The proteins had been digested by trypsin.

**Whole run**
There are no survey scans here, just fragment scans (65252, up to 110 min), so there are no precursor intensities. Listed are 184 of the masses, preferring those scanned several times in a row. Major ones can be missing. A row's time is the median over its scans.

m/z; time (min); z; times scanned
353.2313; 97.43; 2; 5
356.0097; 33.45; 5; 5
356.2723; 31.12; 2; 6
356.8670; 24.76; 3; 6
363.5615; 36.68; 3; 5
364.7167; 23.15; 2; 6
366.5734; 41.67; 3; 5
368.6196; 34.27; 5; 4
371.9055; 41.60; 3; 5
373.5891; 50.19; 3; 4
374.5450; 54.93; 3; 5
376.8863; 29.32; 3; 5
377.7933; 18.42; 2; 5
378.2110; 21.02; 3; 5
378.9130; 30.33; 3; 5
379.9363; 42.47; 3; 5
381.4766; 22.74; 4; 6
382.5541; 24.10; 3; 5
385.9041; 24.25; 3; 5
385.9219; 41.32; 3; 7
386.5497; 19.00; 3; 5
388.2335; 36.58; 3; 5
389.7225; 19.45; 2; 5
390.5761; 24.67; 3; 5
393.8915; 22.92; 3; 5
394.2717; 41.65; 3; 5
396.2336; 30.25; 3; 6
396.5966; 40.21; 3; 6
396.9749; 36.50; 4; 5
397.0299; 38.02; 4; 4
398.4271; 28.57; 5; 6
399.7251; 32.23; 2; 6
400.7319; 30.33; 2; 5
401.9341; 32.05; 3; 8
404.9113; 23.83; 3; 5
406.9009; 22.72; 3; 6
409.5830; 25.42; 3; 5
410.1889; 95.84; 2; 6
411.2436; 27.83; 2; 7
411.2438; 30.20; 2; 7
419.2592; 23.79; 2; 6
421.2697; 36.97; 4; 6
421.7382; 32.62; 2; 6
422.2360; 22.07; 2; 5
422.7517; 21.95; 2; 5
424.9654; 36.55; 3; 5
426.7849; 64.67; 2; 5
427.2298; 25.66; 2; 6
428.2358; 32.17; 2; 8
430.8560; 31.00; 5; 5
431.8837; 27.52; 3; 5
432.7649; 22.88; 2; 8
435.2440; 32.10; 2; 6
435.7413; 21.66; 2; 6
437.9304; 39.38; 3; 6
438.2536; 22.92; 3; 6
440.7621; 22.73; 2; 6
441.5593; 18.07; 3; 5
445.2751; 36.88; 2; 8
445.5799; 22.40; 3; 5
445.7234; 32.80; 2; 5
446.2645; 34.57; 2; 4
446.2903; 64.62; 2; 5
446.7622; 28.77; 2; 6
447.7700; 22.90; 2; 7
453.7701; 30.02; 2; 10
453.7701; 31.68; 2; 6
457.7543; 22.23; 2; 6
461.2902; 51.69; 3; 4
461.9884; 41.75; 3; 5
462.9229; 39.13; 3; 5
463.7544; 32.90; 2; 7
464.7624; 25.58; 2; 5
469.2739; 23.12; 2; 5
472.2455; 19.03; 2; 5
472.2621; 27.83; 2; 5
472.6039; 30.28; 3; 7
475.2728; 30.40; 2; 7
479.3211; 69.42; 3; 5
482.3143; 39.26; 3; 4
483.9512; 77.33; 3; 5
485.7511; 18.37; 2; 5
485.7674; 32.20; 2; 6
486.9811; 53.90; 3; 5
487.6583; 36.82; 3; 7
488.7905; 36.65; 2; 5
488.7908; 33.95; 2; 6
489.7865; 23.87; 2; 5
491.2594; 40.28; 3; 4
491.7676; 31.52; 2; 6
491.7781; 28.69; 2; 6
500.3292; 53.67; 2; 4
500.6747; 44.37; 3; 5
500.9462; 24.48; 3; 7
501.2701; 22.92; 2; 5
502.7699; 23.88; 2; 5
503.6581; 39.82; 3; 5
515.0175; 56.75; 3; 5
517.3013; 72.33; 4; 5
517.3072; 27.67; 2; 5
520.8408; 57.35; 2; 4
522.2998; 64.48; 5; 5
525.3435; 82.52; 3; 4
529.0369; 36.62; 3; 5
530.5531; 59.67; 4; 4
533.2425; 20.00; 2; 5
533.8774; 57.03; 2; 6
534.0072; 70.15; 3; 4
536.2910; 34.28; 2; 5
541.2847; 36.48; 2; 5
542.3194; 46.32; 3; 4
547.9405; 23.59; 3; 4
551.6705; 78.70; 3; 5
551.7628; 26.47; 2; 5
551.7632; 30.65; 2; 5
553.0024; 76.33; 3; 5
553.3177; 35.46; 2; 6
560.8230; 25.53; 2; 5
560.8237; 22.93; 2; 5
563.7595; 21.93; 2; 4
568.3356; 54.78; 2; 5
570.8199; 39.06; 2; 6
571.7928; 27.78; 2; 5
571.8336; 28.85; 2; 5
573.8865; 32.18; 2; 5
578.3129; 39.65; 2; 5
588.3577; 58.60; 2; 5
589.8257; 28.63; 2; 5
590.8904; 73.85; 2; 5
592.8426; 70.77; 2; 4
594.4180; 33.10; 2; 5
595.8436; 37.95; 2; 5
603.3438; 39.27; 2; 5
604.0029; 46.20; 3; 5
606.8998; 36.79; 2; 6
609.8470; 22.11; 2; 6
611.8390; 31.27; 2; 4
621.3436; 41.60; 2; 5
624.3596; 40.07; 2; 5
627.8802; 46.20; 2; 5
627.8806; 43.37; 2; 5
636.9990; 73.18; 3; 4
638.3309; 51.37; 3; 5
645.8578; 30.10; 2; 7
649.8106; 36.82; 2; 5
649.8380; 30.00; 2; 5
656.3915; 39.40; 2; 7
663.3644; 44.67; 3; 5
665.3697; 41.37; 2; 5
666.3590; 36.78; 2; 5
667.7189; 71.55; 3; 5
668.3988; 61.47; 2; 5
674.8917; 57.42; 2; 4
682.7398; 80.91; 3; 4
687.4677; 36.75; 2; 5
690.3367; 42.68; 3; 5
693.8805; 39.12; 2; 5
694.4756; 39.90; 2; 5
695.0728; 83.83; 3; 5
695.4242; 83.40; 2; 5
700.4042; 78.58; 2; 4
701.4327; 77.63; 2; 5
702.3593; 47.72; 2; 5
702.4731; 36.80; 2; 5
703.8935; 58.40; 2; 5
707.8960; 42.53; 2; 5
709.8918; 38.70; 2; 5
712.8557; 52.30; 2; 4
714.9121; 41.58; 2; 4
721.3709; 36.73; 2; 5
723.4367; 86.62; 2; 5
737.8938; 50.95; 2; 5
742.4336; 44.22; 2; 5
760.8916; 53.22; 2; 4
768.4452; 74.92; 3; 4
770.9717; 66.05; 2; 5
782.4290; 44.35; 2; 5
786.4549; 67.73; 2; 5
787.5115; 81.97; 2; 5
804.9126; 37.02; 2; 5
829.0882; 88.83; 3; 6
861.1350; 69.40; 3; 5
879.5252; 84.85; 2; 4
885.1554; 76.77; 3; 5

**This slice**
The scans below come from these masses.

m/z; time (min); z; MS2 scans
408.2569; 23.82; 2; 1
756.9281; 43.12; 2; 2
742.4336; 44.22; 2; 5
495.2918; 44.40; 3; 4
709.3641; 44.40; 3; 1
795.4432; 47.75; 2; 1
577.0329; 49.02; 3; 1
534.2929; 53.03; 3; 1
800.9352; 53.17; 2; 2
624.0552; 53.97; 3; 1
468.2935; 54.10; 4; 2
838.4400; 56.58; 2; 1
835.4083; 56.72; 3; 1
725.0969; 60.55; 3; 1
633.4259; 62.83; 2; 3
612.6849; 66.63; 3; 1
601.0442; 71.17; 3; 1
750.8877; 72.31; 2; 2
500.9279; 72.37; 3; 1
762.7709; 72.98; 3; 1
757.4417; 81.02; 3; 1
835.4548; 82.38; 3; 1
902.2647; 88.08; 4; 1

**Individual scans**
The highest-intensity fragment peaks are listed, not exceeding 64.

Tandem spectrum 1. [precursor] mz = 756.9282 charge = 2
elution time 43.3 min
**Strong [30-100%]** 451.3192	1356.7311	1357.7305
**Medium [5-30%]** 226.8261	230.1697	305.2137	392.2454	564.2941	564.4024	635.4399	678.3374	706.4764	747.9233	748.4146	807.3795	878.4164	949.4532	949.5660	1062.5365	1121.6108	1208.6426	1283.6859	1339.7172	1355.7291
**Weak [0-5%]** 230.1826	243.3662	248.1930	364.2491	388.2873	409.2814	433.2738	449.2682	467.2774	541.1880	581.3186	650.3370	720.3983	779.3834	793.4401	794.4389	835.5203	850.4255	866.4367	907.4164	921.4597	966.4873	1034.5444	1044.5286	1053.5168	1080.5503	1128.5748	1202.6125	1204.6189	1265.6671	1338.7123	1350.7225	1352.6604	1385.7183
Assignment: (tmtpro)-SGDNEAALK(tmtpro) [very high, 99%]
Ions assigned:
451.3192: y1+ +K(tmtpro)
564.4024: y2+ +L
635.4399: y3+ +A
706.4764: y4+ +A
835.5203: y5+ +E
949.5660: y6+ +N
1121.6108: y8+ +GD
392.2454: b1+ +(tmtpro)-S
449.2682: b2+ +G
564.2941: b3+ +D
678.3374: b4+ +N
807.3795: b5+ +E
878.4164: b6+ +A
949.4532: b7+ +A
1062.5365: b8+ +L
1044.5286: b8-H2O+
364.2491: a1+
779.3834: a5+
850.4255: a6+
921.4597: a7+
1034.5444: a8+
747.9233: prec-H2O++
748.4146: prec-NH3++
305.2137: whole tag

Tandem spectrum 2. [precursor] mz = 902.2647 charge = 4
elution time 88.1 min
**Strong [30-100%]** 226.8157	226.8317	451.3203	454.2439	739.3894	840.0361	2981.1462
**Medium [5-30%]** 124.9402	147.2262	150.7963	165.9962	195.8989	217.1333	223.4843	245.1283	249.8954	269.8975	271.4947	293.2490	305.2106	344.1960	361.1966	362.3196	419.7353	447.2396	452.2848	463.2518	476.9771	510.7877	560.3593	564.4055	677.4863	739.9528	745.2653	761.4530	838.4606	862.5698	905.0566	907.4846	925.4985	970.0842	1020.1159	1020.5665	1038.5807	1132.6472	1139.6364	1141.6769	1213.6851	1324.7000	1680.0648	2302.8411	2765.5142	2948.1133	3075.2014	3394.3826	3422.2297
Assignment: (tmtpro)-FTGEVSLTGQPFVMEPSK(tmtpro)TVGQLLK(tmtpro) [very high, 99%]
Ions assigned:
451.3203: y1+ +K(tmtpro)
564.4055: y2+ +L
677.4863: y3+ +L
862.5698: y5+ +GQ
840.0361: y10++
560.3593: y10+++
970.0842: y12++ +ME
1141.6769: y15++ +PFV
761.4530: y15+++
452.2848: b1+ +(tmtpro)-F
739.3894: b4+ +TGE
838.4606: b5+ +V
925.4985: b6+ +S
1038.5807: b7+ +L
1139.6364: b8+ +T
1324.7000: b10+ +GQ
907.4846: b6-H2O+
1020.5665: b7-H2O+
217.1333: int PF-CO
245.1283: int PF
344.1960: int PFV

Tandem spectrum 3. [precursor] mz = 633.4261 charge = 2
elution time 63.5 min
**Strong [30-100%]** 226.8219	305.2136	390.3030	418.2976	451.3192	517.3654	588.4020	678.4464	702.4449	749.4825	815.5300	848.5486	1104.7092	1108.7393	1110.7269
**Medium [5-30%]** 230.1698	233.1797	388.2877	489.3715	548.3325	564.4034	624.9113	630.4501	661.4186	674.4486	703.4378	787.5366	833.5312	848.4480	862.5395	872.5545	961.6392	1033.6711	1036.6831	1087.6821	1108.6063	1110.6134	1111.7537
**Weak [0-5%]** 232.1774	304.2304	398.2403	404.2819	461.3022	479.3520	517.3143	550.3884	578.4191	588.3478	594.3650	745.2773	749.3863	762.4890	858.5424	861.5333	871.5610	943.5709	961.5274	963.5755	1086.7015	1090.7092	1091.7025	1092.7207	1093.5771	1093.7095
Assignment: (tmtpro)-IVAGGLK(tmtpro) [moderate, 70%]; alternatively something unlisted [very low, 30%]
Ions assigned:
451.3192: y1+ +K(tmtpro)
564.4034: y2+ +L
678.4464: y4+ +GG
749.4825: y5+ +A
848.5486: y6+ +V
418.2976: b1+ +(tmtpro)-I
517.3654: b2+ +V
588.4020: b3+ +A
702.4449: b5+ +GG
815.5300: b6+ +L
661.4186: y4-NH3+
390.3030: a1+
489.3715: a2+
674.4486: a5+
787.5366: a6+
624.9113: prec-NH3++
305.2136: whole tag

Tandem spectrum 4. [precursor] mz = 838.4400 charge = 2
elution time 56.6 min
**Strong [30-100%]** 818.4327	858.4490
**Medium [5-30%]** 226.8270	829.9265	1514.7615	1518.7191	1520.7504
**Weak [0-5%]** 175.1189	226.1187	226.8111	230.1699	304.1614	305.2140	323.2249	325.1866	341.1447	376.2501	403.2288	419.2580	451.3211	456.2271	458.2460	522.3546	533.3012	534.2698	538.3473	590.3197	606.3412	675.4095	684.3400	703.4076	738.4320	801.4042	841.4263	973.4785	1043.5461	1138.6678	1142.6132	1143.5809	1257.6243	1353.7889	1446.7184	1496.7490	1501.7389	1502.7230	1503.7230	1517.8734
Assignment: (tmtpro)-NNGIDPQVMVER [very high, 99%]
Ions assigned:
175.1189: y1+ +R
304.1614: y2+ +E
403.2288: y3+ +V
534.2698: y4+ +M
858.4490: y7+ +PQV
973.4785: y8+ +D
1143.5809: y10+ +GI
1257.6243: y11+ +N
419.2580: b1+ +(tmtpro)-N
533.3012: b2+ +N
590.3197: b3+ +G
703.4076: b4+ +I
818.4327: b5+ +D
1043.5461: b7+ +PQ
1142.6132: b8+ +V
841.4263: y7-NH3+
801.4042: b5-NH3+
675.4095: a4+
829.9265: prec-NH3++
226.1187: int PQ
325.1866: int PQV
341.1447: int DPQ
456.2271: int PQVM
458.2460: int QVMV
684.3400: int PQVMVE
305.2140: whole tag

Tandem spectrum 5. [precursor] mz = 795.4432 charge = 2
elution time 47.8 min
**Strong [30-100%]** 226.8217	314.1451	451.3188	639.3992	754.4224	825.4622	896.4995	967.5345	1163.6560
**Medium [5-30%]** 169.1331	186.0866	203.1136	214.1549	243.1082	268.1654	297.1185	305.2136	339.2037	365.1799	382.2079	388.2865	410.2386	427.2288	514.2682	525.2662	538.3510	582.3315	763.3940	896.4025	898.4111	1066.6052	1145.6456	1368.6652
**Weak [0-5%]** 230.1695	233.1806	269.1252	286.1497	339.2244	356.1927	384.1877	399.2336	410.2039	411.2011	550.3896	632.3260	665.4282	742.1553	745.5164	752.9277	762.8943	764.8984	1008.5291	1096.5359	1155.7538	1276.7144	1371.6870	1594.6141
Assignment: ANQLPVAAADTSK(tmtpro) [very high, 99%]
Ions assigned:
451.3188: y1+ +K(tmtpro)
538.3510: y2+ +S
639.3992: y3+ +T
754.4224: y4+ +D
825.4622: y5+ +A
896.4995: y6+ +A
967.5345: y7+ +A
1066.6052: y8+ +V
1163.6560: y9+ +P
582.3315: y9++
186.0866: b2+ +AN
314.1451: b3+ +Q
427.2288: b4+ +L
1145.6456: y9-H2O+
297.1185: b3-NH3+
410.2039: b4-NH3+
286.1497: a3+
399.2336: a4+
243.1082: int NQ
268.1654: int PVA
339.2037: int QLP
356.1927: int NQL
410.2386: int PVAAA
525.2662: int PVAAAD
305.2136: whole tag

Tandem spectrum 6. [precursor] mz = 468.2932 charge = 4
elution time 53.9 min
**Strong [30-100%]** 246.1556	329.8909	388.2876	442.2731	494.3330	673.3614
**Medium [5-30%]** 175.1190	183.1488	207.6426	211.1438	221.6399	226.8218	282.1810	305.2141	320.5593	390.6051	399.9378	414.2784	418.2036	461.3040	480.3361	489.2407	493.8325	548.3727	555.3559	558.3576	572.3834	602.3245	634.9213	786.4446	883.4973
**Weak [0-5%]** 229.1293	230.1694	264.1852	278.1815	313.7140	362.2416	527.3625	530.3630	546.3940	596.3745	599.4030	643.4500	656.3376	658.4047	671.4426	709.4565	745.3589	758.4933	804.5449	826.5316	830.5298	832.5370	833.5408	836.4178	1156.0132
Assignment: (tmtpro)-HLK(tmtpro)PIALAGDAR [very high, 99%]
Ions assigned:
175.1190: y1+ +R
246.1556: y2+ +A
418.2036: y4+ +GD
489.2407: y5+ +A
602.3245: y6+ +L
673.3614: y7+ +A
786.4446: y8+ +I
883.4973: y9+ +P
658.4047: y10++ +K(tmtpro)
442.2731: b1+ +(tmtpro)-H
221.6399: b1++
555.3559: b2+ +L
278.1815: b2++
494.3330: b3++ +K(tmtpro)
329.8909: b3+++
362.2416: b4+++ +P
599.4030: b5++ +I
399.9378: b5+++
634.9213: b6++ +A
229.1293: y2-NH3+
656.3376: y7-NH3+
414.2784: a1+
527.3625: a2+
183.1488: int PI-CO
211.1438: int PI
282.1810: int PIA
530.3630: int K(tmtpro)P
546.3940: int LK(tmtpro)
305.2141: whole tag

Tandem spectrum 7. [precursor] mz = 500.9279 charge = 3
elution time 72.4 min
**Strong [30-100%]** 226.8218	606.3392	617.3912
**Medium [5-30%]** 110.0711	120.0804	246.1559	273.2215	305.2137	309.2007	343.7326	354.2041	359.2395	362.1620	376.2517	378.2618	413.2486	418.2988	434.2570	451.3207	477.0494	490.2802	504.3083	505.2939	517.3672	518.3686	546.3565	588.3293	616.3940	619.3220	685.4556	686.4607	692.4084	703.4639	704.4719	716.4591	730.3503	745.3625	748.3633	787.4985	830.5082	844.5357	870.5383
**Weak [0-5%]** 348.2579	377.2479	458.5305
Assignment: (tmtpro)-Q(deam)ATFEEMIAR [very high, 99%]
Ions assigned:
246.1559: y2+ +AR
359.2395: y3+ +I
490.2802: y4+ +M
619.3220: y5+ +E
748.3633: y6+ +E
434.2570: b1+ +(tmtpro)-Q(deam)
505.2939: b2+ +A
606.3392: b3+ +T
730.3503: y6-H2O+
588.3293: b3-H2O+
120.0804: imm(F)
305.2137: whole tag

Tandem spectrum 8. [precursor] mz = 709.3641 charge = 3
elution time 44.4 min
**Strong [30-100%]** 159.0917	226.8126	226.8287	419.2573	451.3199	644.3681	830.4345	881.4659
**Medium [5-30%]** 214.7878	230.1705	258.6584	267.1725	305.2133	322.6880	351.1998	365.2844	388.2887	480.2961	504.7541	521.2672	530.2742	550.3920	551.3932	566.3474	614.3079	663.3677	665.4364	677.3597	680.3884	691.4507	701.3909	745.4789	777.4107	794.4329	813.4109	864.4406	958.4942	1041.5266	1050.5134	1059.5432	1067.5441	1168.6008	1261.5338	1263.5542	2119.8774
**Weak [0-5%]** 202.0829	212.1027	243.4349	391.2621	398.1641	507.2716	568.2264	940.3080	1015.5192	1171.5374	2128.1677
Assignment: (tmtpro)-NPQGEQTWSNNDK(tmtpro) [very high, 99%]
Ions assigned:
451.3199: y1+ +K(tmtpro)
566.3474: y2+ +D
680.3884: y3+ +N
794.4329: y4+ +N
881.4659: y5+ +S
1067.5441: y6+ +W
1168.6008: y7+ +T
419.2573: b1+ +(tmtpro)-N
644.3681: b3+ +PQ
701.3909: b4+ +G
830.4345: b5+ +E
958.4942: b6+ +Q
1059.5432: b7+ +T
663.3677: y3-NH3+
777.4107: y4-NH3+
864.4406: y5-NH3+
1050.5134: y6-NH3+
813.4109: b5-NH3+
1041.5266: b7-H2O+
391.2621: a1+
202.0829: int SN
159.0917: imm(W)
305.2133: whole tag

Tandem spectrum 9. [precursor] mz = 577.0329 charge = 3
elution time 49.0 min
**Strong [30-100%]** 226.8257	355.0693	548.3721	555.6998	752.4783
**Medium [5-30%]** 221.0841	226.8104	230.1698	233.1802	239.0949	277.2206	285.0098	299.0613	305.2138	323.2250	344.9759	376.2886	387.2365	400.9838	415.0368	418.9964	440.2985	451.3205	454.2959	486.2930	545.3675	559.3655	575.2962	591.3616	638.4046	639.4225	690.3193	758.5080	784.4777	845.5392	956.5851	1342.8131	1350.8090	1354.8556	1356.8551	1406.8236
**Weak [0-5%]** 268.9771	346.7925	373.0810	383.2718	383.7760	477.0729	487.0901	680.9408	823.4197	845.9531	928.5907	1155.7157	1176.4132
Assignment: (tmtpro)-M(ox)K(tmtpro)SPLPK(tmtpro) [high, 90%]
Ions assigned:
451.3205: y1+ +K(tmtpro)
548.3721: y2+ +P
758.5080: y4+ +PL
845.5392: y5+ +S
639.4225: y6++ +K(tmtpro)
486.2930: b3++ +(tmtpro)-M(ox)K(tmtpro)S
591.3616: b5++ +PL
555.6998: prec-CH4SO+++
305.2138: whole tag

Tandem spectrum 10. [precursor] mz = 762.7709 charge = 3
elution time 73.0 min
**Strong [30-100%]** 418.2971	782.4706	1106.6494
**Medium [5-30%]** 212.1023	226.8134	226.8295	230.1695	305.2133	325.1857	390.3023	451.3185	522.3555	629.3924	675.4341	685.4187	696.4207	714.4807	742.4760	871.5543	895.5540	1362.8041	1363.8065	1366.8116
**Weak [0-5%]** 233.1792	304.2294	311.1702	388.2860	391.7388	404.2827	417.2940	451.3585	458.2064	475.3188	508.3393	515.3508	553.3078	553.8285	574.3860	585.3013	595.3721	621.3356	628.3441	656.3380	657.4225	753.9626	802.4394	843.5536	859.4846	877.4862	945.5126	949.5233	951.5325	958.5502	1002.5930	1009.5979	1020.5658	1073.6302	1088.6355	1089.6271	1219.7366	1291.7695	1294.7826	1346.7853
Assignment: (tmtpro)-VAVTPVPNVM(ox)VYTSGK(tmtpro) [high, 90%]
Ions assigned:
451.3185: y1+ +K(tmtpro)
508.3393: y2+ +G
595.3721: y3+ +S
696.4207: y4+ +T
859.4846: y5+ +Y
958.5502: y6+ +V
628.3441: y15+++
404.2827: b1+ +(tmtpro)-V
475.3188: b2+ +A
574.3860: b3+ +V
675.4341: b4+ +T
871.5543: b6+ +PV
657.4225: b4-H2O+
305.2133: whole tag
Looks chimeric with: (tmtpro)-LPNLPYAK(tmtpro), charge 2, m/z 762.47; its peaks: b2+ 515.3508, y2+ 522.3555, b3+ 629.3924, y3+ 685.4187, b4+ 742.4760, y4+ 782.4706, y5+ 895.5540, b6+ 1002.5930, y6+ 1009.5979, b7+ 1073.6302, y7+ 1106.6494

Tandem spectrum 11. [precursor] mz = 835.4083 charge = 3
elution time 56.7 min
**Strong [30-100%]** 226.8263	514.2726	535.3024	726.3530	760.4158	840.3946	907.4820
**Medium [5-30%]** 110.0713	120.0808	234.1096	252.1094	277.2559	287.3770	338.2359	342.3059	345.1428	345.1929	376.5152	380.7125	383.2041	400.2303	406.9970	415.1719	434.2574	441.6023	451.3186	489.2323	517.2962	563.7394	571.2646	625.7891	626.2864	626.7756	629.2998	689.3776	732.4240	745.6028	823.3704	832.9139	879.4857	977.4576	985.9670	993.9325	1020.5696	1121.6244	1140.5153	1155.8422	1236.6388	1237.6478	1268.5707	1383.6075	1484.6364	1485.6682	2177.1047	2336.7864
Assignment: (tmtpro)-ETPGAFLTN(deam)QYHNPDNPQR [very high, 98%]
Ions assigned:
400.2303: y3+ +PQR
514.2726: y4+ +N
629.2998: y5+ +D
726.3530: y6+ +P
840.3946: y7+ +N
977.4576: y8+ +H
489.2323: y8++
1140.5153: y9+ +Y
1268.5707: y10+ +Q
1383.6075: y11+ +N(deam)
1484.6364: y12+ +T
434.2574: b1+ +(tmtpro)-E
535.3024: b2+ +T
689.3776: b4+ +PG
760.4158: b5+ +A
907.4820: b6+ +F
1020.5696: b7+ +L
1121.6244: b8+ +T
1236.6388: b9+ +N(deam)
832.9139: b12++ +QYH
383.2041: y3-NH3+
823.3704: y7-NH3+
625.7891: y10-H2O++
626.2864: y10-NH3++
517.2962: b2-H2O+
732.4240: a5+
879.4857: a6+
252.1094: int HN
345.1428: int TN(deam)Q
415.1719: int YHN
110.0713: imm(H)
120.0808: imm(F)
1237.6478: b9+ iso1

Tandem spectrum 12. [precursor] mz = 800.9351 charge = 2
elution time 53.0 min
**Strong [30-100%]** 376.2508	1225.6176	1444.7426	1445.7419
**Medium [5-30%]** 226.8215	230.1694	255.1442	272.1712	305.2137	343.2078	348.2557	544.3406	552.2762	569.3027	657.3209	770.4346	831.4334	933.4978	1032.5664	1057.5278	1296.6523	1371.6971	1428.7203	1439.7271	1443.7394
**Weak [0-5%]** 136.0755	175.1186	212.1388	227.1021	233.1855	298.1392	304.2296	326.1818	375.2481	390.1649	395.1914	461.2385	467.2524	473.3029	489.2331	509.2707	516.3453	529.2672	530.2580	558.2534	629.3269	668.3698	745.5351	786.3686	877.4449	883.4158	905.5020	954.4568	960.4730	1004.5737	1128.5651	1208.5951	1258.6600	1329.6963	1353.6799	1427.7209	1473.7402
Assignment: (tmtpro)-APAPEYVPEAPR [very high, 99%]
Ions assigned:
175.1186: y1+ +R
272.1712: y2+ +P
343.2078: y3+ +A
569.3027: y5+ +PE
668.3698: y6+ +V
831.4334: y7+ +Y
960.4730: y8+ +E
1057.5278: y9+ +P
529.2672: y9++
1128.5651: y10+ +A
1225.6176: y11+ +P
376.2508: b1+ +(tmtpro)-A
473.3029: b2+ +P
544.3406: b3+ +A
770.4346: b5+ +PE
933.4978: b6+ +Y
1032.5664: b7+ +V
1258.6600: b9+ +PE
1329.6963: b10+ +A
255.1442: y2-NH3+
326.1818: y3-NH3+
552.2762: y5-NH3+
1208.5951: y11-NH3+
348.2557: a1+
516.3453: a3+
905.5020: a6+
1004.5737: a7+
227.1021: int PE
298.1392: int APE
390.1649: int PEY
395.1914: int PAPE
489.2331: int PEYV
558.2534: int PAPEY
657.3209: int PAPEYV
136.0755: imm(Y)
305.2137: whole tag

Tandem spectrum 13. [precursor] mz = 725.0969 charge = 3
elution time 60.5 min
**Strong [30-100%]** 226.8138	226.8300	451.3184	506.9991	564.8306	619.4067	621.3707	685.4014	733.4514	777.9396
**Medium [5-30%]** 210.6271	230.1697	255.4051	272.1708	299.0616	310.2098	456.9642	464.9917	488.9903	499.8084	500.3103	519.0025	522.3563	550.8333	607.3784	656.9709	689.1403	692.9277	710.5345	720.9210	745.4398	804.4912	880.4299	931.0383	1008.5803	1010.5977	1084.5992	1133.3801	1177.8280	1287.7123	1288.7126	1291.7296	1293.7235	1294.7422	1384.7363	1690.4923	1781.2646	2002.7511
Assignment: no reliable match

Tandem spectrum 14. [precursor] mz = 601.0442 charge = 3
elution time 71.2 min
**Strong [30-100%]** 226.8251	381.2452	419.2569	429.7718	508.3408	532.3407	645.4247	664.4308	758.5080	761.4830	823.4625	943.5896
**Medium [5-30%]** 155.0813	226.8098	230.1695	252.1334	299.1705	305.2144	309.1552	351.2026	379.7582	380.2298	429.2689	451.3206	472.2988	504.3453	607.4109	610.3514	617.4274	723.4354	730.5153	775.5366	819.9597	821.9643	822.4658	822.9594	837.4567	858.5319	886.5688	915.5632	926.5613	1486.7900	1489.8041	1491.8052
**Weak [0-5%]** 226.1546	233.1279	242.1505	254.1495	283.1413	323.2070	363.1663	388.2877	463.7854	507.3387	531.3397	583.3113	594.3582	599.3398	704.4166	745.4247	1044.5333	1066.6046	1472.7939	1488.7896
Assignment: (tmtpro)-NIILQGPPGVGK(tmtpro) [very high, 99%]
Ions assigned:
451.3206: y1+ +K(tmtpro)
508.3408: y2+ +G
607.4109: y3+ +V
664.4308: y4+ +G
761.4830: y5+ +P
381.2452: y5++
858.5319: y6+ +P
429.7718: y6++
915.5632: y7+ +G
419.2569: b1+ +(tmtpro)-N
532.3407: b2+ +I
645.4247: b3+ +I
758.5080: b4+ +L
886.5688: b5+ +Q
943.5896: b6+ +G
926.5613: b6-NH3+
504.3453: a2+
617.4274: a3+
730.5153: a4+
155.0813: int GP
242.1505: int LQ
252.1334: int GPP
254.1495: int PGV
283.1413: int QGP
299.1705: int LQG
309.1552: int GPPG
351.2026: int PPGV
305.2144: whole tag

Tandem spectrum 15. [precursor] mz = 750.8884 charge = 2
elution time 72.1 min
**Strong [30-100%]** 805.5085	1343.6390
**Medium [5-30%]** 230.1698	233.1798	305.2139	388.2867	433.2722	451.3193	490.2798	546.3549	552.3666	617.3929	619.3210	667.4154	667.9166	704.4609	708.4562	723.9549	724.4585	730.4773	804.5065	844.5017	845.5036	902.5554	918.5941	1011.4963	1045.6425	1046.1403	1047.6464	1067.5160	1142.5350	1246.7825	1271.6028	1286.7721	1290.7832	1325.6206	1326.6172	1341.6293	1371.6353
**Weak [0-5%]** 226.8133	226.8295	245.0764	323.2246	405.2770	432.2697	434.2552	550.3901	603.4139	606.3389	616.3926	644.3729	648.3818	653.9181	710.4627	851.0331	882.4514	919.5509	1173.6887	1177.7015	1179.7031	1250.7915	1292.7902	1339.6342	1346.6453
Same neutral mass as scan 7, in a different charge state and at about the same time. Recurring here: that scan's b1+, b3+, y4+ and y5+.
Assignment: (tmtpro)-Q(deam)ATFEEMIAR [low, 60%]; alternatively something unlisted [low, 40%]
Ions assigned:
490.2798: y4+
619.3210: y5+ +E
1067.5160: y9+
434.2552: b1+ +(tmtpro)-Q(deam)
606.3389: b3+ +AT
882.4514: b5+ +FE
1011.4963: b6+ +E
1142.5350: b7+ +M
305.2139: whole tag

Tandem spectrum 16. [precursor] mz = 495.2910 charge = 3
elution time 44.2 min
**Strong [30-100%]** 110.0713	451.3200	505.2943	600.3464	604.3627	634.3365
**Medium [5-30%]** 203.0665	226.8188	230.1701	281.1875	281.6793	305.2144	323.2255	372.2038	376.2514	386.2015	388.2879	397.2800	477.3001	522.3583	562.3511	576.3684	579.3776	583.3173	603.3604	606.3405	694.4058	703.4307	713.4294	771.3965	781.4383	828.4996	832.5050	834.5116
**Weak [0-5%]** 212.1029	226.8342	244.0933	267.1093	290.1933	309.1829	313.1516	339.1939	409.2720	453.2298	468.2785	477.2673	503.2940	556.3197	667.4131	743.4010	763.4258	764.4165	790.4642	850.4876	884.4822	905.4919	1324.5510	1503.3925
Assignment: (tmtpro)-AEVVSDQK(tmtpro) [very high, 99%]
Ions assigned:
451.3200: y1+ +K(tmtpro)
579.3776: y2+ +Q
290.1933: y2++
694.4058: y3+ +D
781.4383: y4+ +S
376.2514: b1+ +(tmtpro)-A
505.2943: b2+ +E
604.3627: b3+ +V
703.4307: b4+ +V
790.4642: b5+ +S
905.4919: b6+ +D
562.3511: y2-NH3+
281.6793: y2-NH3++
339.1939: y3-NH3++
763.4258: y4-H2O+
764.4165: y4-NH3+
477.3001: a2+
576.3684: a3+
203.0665: int SD
244.0933: int DQ
305.2144: whole tag

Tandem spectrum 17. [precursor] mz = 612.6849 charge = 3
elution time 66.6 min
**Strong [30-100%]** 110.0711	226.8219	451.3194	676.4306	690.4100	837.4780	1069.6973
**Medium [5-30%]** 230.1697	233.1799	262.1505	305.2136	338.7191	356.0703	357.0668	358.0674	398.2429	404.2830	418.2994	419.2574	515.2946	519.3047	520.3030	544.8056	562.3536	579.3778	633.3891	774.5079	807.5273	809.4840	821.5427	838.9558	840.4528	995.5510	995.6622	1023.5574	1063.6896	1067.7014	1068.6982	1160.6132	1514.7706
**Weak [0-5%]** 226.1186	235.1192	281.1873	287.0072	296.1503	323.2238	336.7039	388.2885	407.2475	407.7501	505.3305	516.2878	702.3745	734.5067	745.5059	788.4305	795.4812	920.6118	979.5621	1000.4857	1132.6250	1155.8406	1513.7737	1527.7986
Assignment: (tmtpro)-NTLGFWHPQK(tmtpro) [very high, 99%]
Ions assigned:
451.3194: y1+ +K(tmtpro)
579.3778: y2+ +Q
676.4306: y3+ +P
338.7191: y3++
407.2475: y4++ +H
419.2574: b1+ +(tmtpro)-N
520.3030: b2+ +T
633.3891: b3+ +L
690.4100: b4+ +G
837.4780: b5+ +F
1023.5574: b6+ +W
1160.6132: b7+ +H
562.3536: y2-NH3+
795.4812: y4-H2O+
809.4840: a5+
1132.6250: a7+
226.1186: int PQ
235.1192: int HP
110.0711: imm(H)
305.2136: whole tag

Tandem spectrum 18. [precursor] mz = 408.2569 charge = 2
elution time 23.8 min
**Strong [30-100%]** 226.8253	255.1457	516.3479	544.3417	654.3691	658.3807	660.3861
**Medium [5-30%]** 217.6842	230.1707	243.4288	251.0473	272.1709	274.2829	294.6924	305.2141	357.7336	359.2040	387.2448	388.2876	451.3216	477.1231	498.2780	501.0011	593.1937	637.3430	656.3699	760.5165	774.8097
Assignment: no reliable match

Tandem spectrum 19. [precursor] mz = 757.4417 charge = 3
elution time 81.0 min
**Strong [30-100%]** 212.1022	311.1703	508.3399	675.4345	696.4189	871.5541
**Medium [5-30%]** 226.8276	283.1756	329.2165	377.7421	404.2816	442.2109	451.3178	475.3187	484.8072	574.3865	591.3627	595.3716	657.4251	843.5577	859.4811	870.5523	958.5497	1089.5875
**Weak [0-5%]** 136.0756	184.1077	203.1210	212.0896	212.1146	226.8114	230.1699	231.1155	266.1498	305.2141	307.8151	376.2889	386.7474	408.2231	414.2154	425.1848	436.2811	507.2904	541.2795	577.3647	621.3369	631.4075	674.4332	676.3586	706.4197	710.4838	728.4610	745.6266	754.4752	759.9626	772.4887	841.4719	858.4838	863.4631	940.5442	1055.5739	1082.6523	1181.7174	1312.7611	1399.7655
Compared with scan 10, the neutral mass is about 15.99 Da lighter. Shared peaks include scan 10's b4+, b6+, y1+, y2+, y3+, y4+, y5+ and y6+.
Assignment: (tmtpro)-VAVTPVPNVMVYTSGK(tmtpro) [very high, 99%]
Ions assigned:
451.3178: y1+ +K(tmtpro)
508.3399: y2+ +G
595.3716: y3+ +S
696.4189: y4+ +T
859.4811: y5+ +Y
958.5497: y6+ +V
1089.5875: y7+ +M
1399.7655: y10+ +PNV
404.2816: b1+ +(tmtpro)-V
475.3187: b2+ +A
574.3865: b3+ +V
675.4345: b4+ +T
772.4887: b5+ +P
871.5541: b6+ +V
1082.6523: b8+ +PN
1181.7174: b9+ +V
1312.7611: b10+ +M
577.3647: y3-H2O+
841.4719: y5-H2O+
940.5442: y6-H2O+
657.4251: b4-H2O+
754.4752: b5-H2O+
376.2889: a1+
843.5577: a6+
184.1077: int PN-CO
203.1210: int VM-CO
212.1022: int PN
231.1155: int VM
311.1703: int VPN
408.2231: int PVPN
442.2109: int PNVM
507.2904: int PVPNV
541.2795: int PNVMV
136.0756: imm(Y)
305.2141: whole tag

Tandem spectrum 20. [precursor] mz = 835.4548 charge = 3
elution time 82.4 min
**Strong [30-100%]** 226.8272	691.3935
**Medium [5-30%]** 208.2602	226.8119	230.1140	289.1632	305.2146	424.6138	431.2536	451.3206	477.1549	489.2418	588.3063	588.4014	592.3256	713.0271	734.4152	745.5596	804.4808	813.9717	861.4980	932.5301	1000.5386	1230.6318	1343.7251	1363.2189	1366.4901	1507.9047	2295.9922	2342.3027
Assignment: (tmtpro)-TGEVIGATQLTEGELIVEAGGR [very high, 99%]
Ions assigned:
289.1632: y3+ +GGR
489.2418: y5+ +EA
588.3063: y6+ +V
1000.5386: y10+
1230.6318: y12+ +TE
1343.7251: y13+ +L
592.3256: b3+ +(tmtpro)-TGE
691.3935: b4+ +V
804.4808: b5+ +I
861.4980: b6+ +G
932.5301: b7+ +A
230.1140: int GAT
305.2146: whole tag

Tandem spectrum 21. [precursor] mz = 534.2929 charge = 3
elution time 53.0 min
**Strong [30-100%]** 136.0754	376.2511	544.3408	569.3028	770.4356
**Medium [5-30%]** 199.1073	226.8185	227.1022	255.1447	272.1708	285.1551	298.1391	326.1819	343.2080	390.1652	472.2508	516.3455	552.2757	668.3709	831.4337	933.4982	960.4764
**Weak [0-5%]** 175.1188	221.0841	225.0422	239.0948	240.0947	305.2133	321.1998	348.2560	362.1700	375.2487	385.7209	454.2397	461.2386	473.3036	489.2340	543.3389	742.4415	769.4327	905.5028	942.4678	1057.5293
The same neutral mass as scan 12, in a different charge state and at about the same time. The peaks in common include that scan's y1+, y2+, y3+, y5+, y6+, y7+, y8+ and y9+.
Assignment: (tmtpro)-APAPEYVPEAPR [very high, 99%]
Ions assigned:
175.1188: y1+ +R
272.1708: y2+ +P
343.2080: y3+ +A
472.2508: y4+ +E
569.3028: y5+ +P
285.1551: y5++
668.3709: y6+ +V
831.4337: y7+ +Y
960.4764: y8+ +E
1057.5293: y9+ +P
376.2511: b1+ +(tmtpro)-A
473.3036: b2+ +P
544.3408: b3+ +A
770.4356: b5+ +PE
933.4982: b6+ +Y
255.1447: y2-NH3+
326.1819: y3-NH3+
454.2397: y4-H2O+
552.2757: y5-NH3+
942.4678: y8-H2O+
348.2560: a1+
516.3455: a3+
742.4415: a5+
905.5028: a6+
199.1073: int PE-CO
227.1022: int PE
298.1391: int APE
390.1652: int PEY
489.2340: int PEYV
136.0754: imm(Y)
305.2133: whole tag

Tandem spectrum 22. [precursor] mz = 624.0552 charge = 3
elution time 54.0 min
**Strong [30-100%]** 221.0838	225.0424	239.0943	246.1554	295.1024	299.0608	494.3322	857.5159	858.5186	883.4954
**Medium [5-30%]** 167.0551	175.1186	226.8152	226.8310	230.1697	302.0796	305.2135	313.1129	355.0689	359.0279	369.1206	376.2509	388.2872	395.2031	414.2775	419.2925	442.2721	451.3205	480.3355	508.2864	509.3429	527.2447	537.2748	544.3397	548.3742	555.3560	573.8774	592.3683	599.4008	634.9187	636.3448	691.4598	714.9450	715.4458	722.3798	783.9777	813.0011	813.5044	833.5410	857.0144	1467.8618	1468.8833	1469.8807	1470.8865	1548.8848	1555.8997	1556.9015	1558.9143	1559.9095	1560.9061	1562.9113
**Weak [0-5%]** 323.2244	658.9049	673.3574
The same neutral mass as scan 6, in a different charge state and at about the same time. The peaks in common include that scan's b2+, b3++, b5++, b6++, y1+, y2+, y7+ and y9+.
Assignment: (tmtpro)-HLK(tmtpro)PIALAGDAR [very high, 99%]
Ions assigned:
175.1186: y1+ +R
246.1554: y2+ +A
673.3574: y7+
883.4954: y9+ +PI
714.9450: y11++ +LK(tmtpro)
442.2721: b1+ +(tmtpro)-H
555.3560: b2+ +L
494.3322: b3++ +K(tmtpro)
599.4008: b5++ +PI
634.9187: b6++ +A
691.4598: b7++ +L
813.0011: b10++ +AGD
414.2775: a1+
305.2135: whole tag
715.4458: y11++ iso1
813.5044: b10++ iso1

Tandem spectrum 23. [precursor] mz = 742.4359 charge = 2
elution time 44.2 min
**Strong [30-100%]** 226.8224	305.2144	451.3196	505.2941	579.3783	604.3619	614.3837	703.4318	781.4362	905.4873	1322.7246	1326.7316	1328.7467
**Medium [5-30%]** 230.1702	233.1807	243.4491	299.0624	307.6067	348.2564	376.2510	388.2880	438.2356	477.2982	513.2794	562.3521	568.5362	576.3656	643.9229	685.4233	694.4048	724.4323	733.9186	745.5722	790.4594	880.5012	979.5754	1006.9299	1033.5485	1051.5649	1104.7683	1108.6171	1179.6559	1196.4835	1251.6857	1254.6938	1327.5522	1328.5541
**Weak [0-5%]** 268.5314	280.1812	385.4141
Same neutral mass as scan 16, in a different charge state and at about the same time. Shared peaks include that scan's b3+, b4+, b5+, b6+, y1+, y2+, y3+ and y4+.
Assignment: (tmtpro)-AEVVSDQK(tmtpro) [very high, 99%]
Ions assigned:
451.3196: y1+ +K(tmtpro)
579.3783: y2+ +Q
694.4048: y3+ +D
781.4362: y4+ +S
880.5012: y5+ +V
979.5754: y6+ +V
1108.6171: y7+ +E
376.2510: b1+ +(tmtpro)-A
505.2941: b2+ +E
604.3619: b3+ +V
703.4318: b4+ +V
790.4594: b5+ +S
905.4873: b6+ +D
1033.5485: b7+ +Q
562.3521: y2-NH3+
685.4233: b4-H2O+
348.2564: a1+
477.2982: a2+
576.3656: a3+
733.9186: prec-NH3++
305.2144: whole tag

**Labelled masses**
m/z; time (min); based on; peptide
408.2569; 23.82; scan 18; unlabelled
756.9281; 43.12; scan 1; (tmtpro)-SGDNEAALK(tmtpro)
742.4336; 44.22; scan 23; (tmtpro)-AEVVSDQK(tmtpro)
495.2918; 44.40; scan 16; (tmtpro)-AEVVSDQK(tmtpro)
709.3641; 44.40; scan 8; (tmtpro)-NPQGEQTWSNNDK(tmtpro)
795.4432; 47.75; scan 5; ANQLPVAAADTSK(tmtpro)
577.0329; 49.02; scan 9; (tmtpro)-M(ox)K(tmtpro)SPLPK(tmtpro)
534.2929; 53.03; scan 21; (tmtpro)-APAPEYVPEAPR
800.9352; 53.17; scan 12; (tmtpro)-APAPEYVPEAPR
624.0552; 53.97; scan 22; (tmtpro)-HLK(tmtpro)PIALAGDAR
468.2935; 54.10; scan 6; (tmtpro)-HLK(tmtpro)PIALAGDAR
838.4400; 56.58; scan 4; (tmtpro)-NNGIDPQVMVER
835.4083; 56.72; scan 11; (tmtpro)-ETPGAFLTN(deam)QYHNPDNPQR
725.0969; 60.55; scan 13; unlabelled
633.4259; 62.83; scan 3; (tmtpro)-IVAGGLK(tmtpro) (uncertain)
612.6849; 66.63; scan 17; (tmtpro)-NTLGFWHPQK(tmtpro)
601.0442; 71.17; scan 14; (tmtpro)-NIILQGPPGVGK(tmtpro)
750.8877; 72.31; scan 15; (tmtpro)-Q(deam)ATFEEMIAR (uncertain)
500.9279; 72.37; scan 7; (tmtpro)-Q(deam)ATFEEMIAR
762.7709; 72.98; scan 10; (tmtpro)-VAVTPVPNVM(ox)VYTSGK(tmtpro)
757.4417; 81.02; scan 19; (tmtpro)-VAVTPVPNVMVYTSGK(tmtpro)
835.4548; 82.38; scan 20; (tmtpro)-TGEVIGATQLTEGELIVEAGGR
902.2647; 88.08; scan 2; (tmtpro)-FTGEVSLTGQPFVMEPSK(tmtpro)TVGQLLK(tmtpro)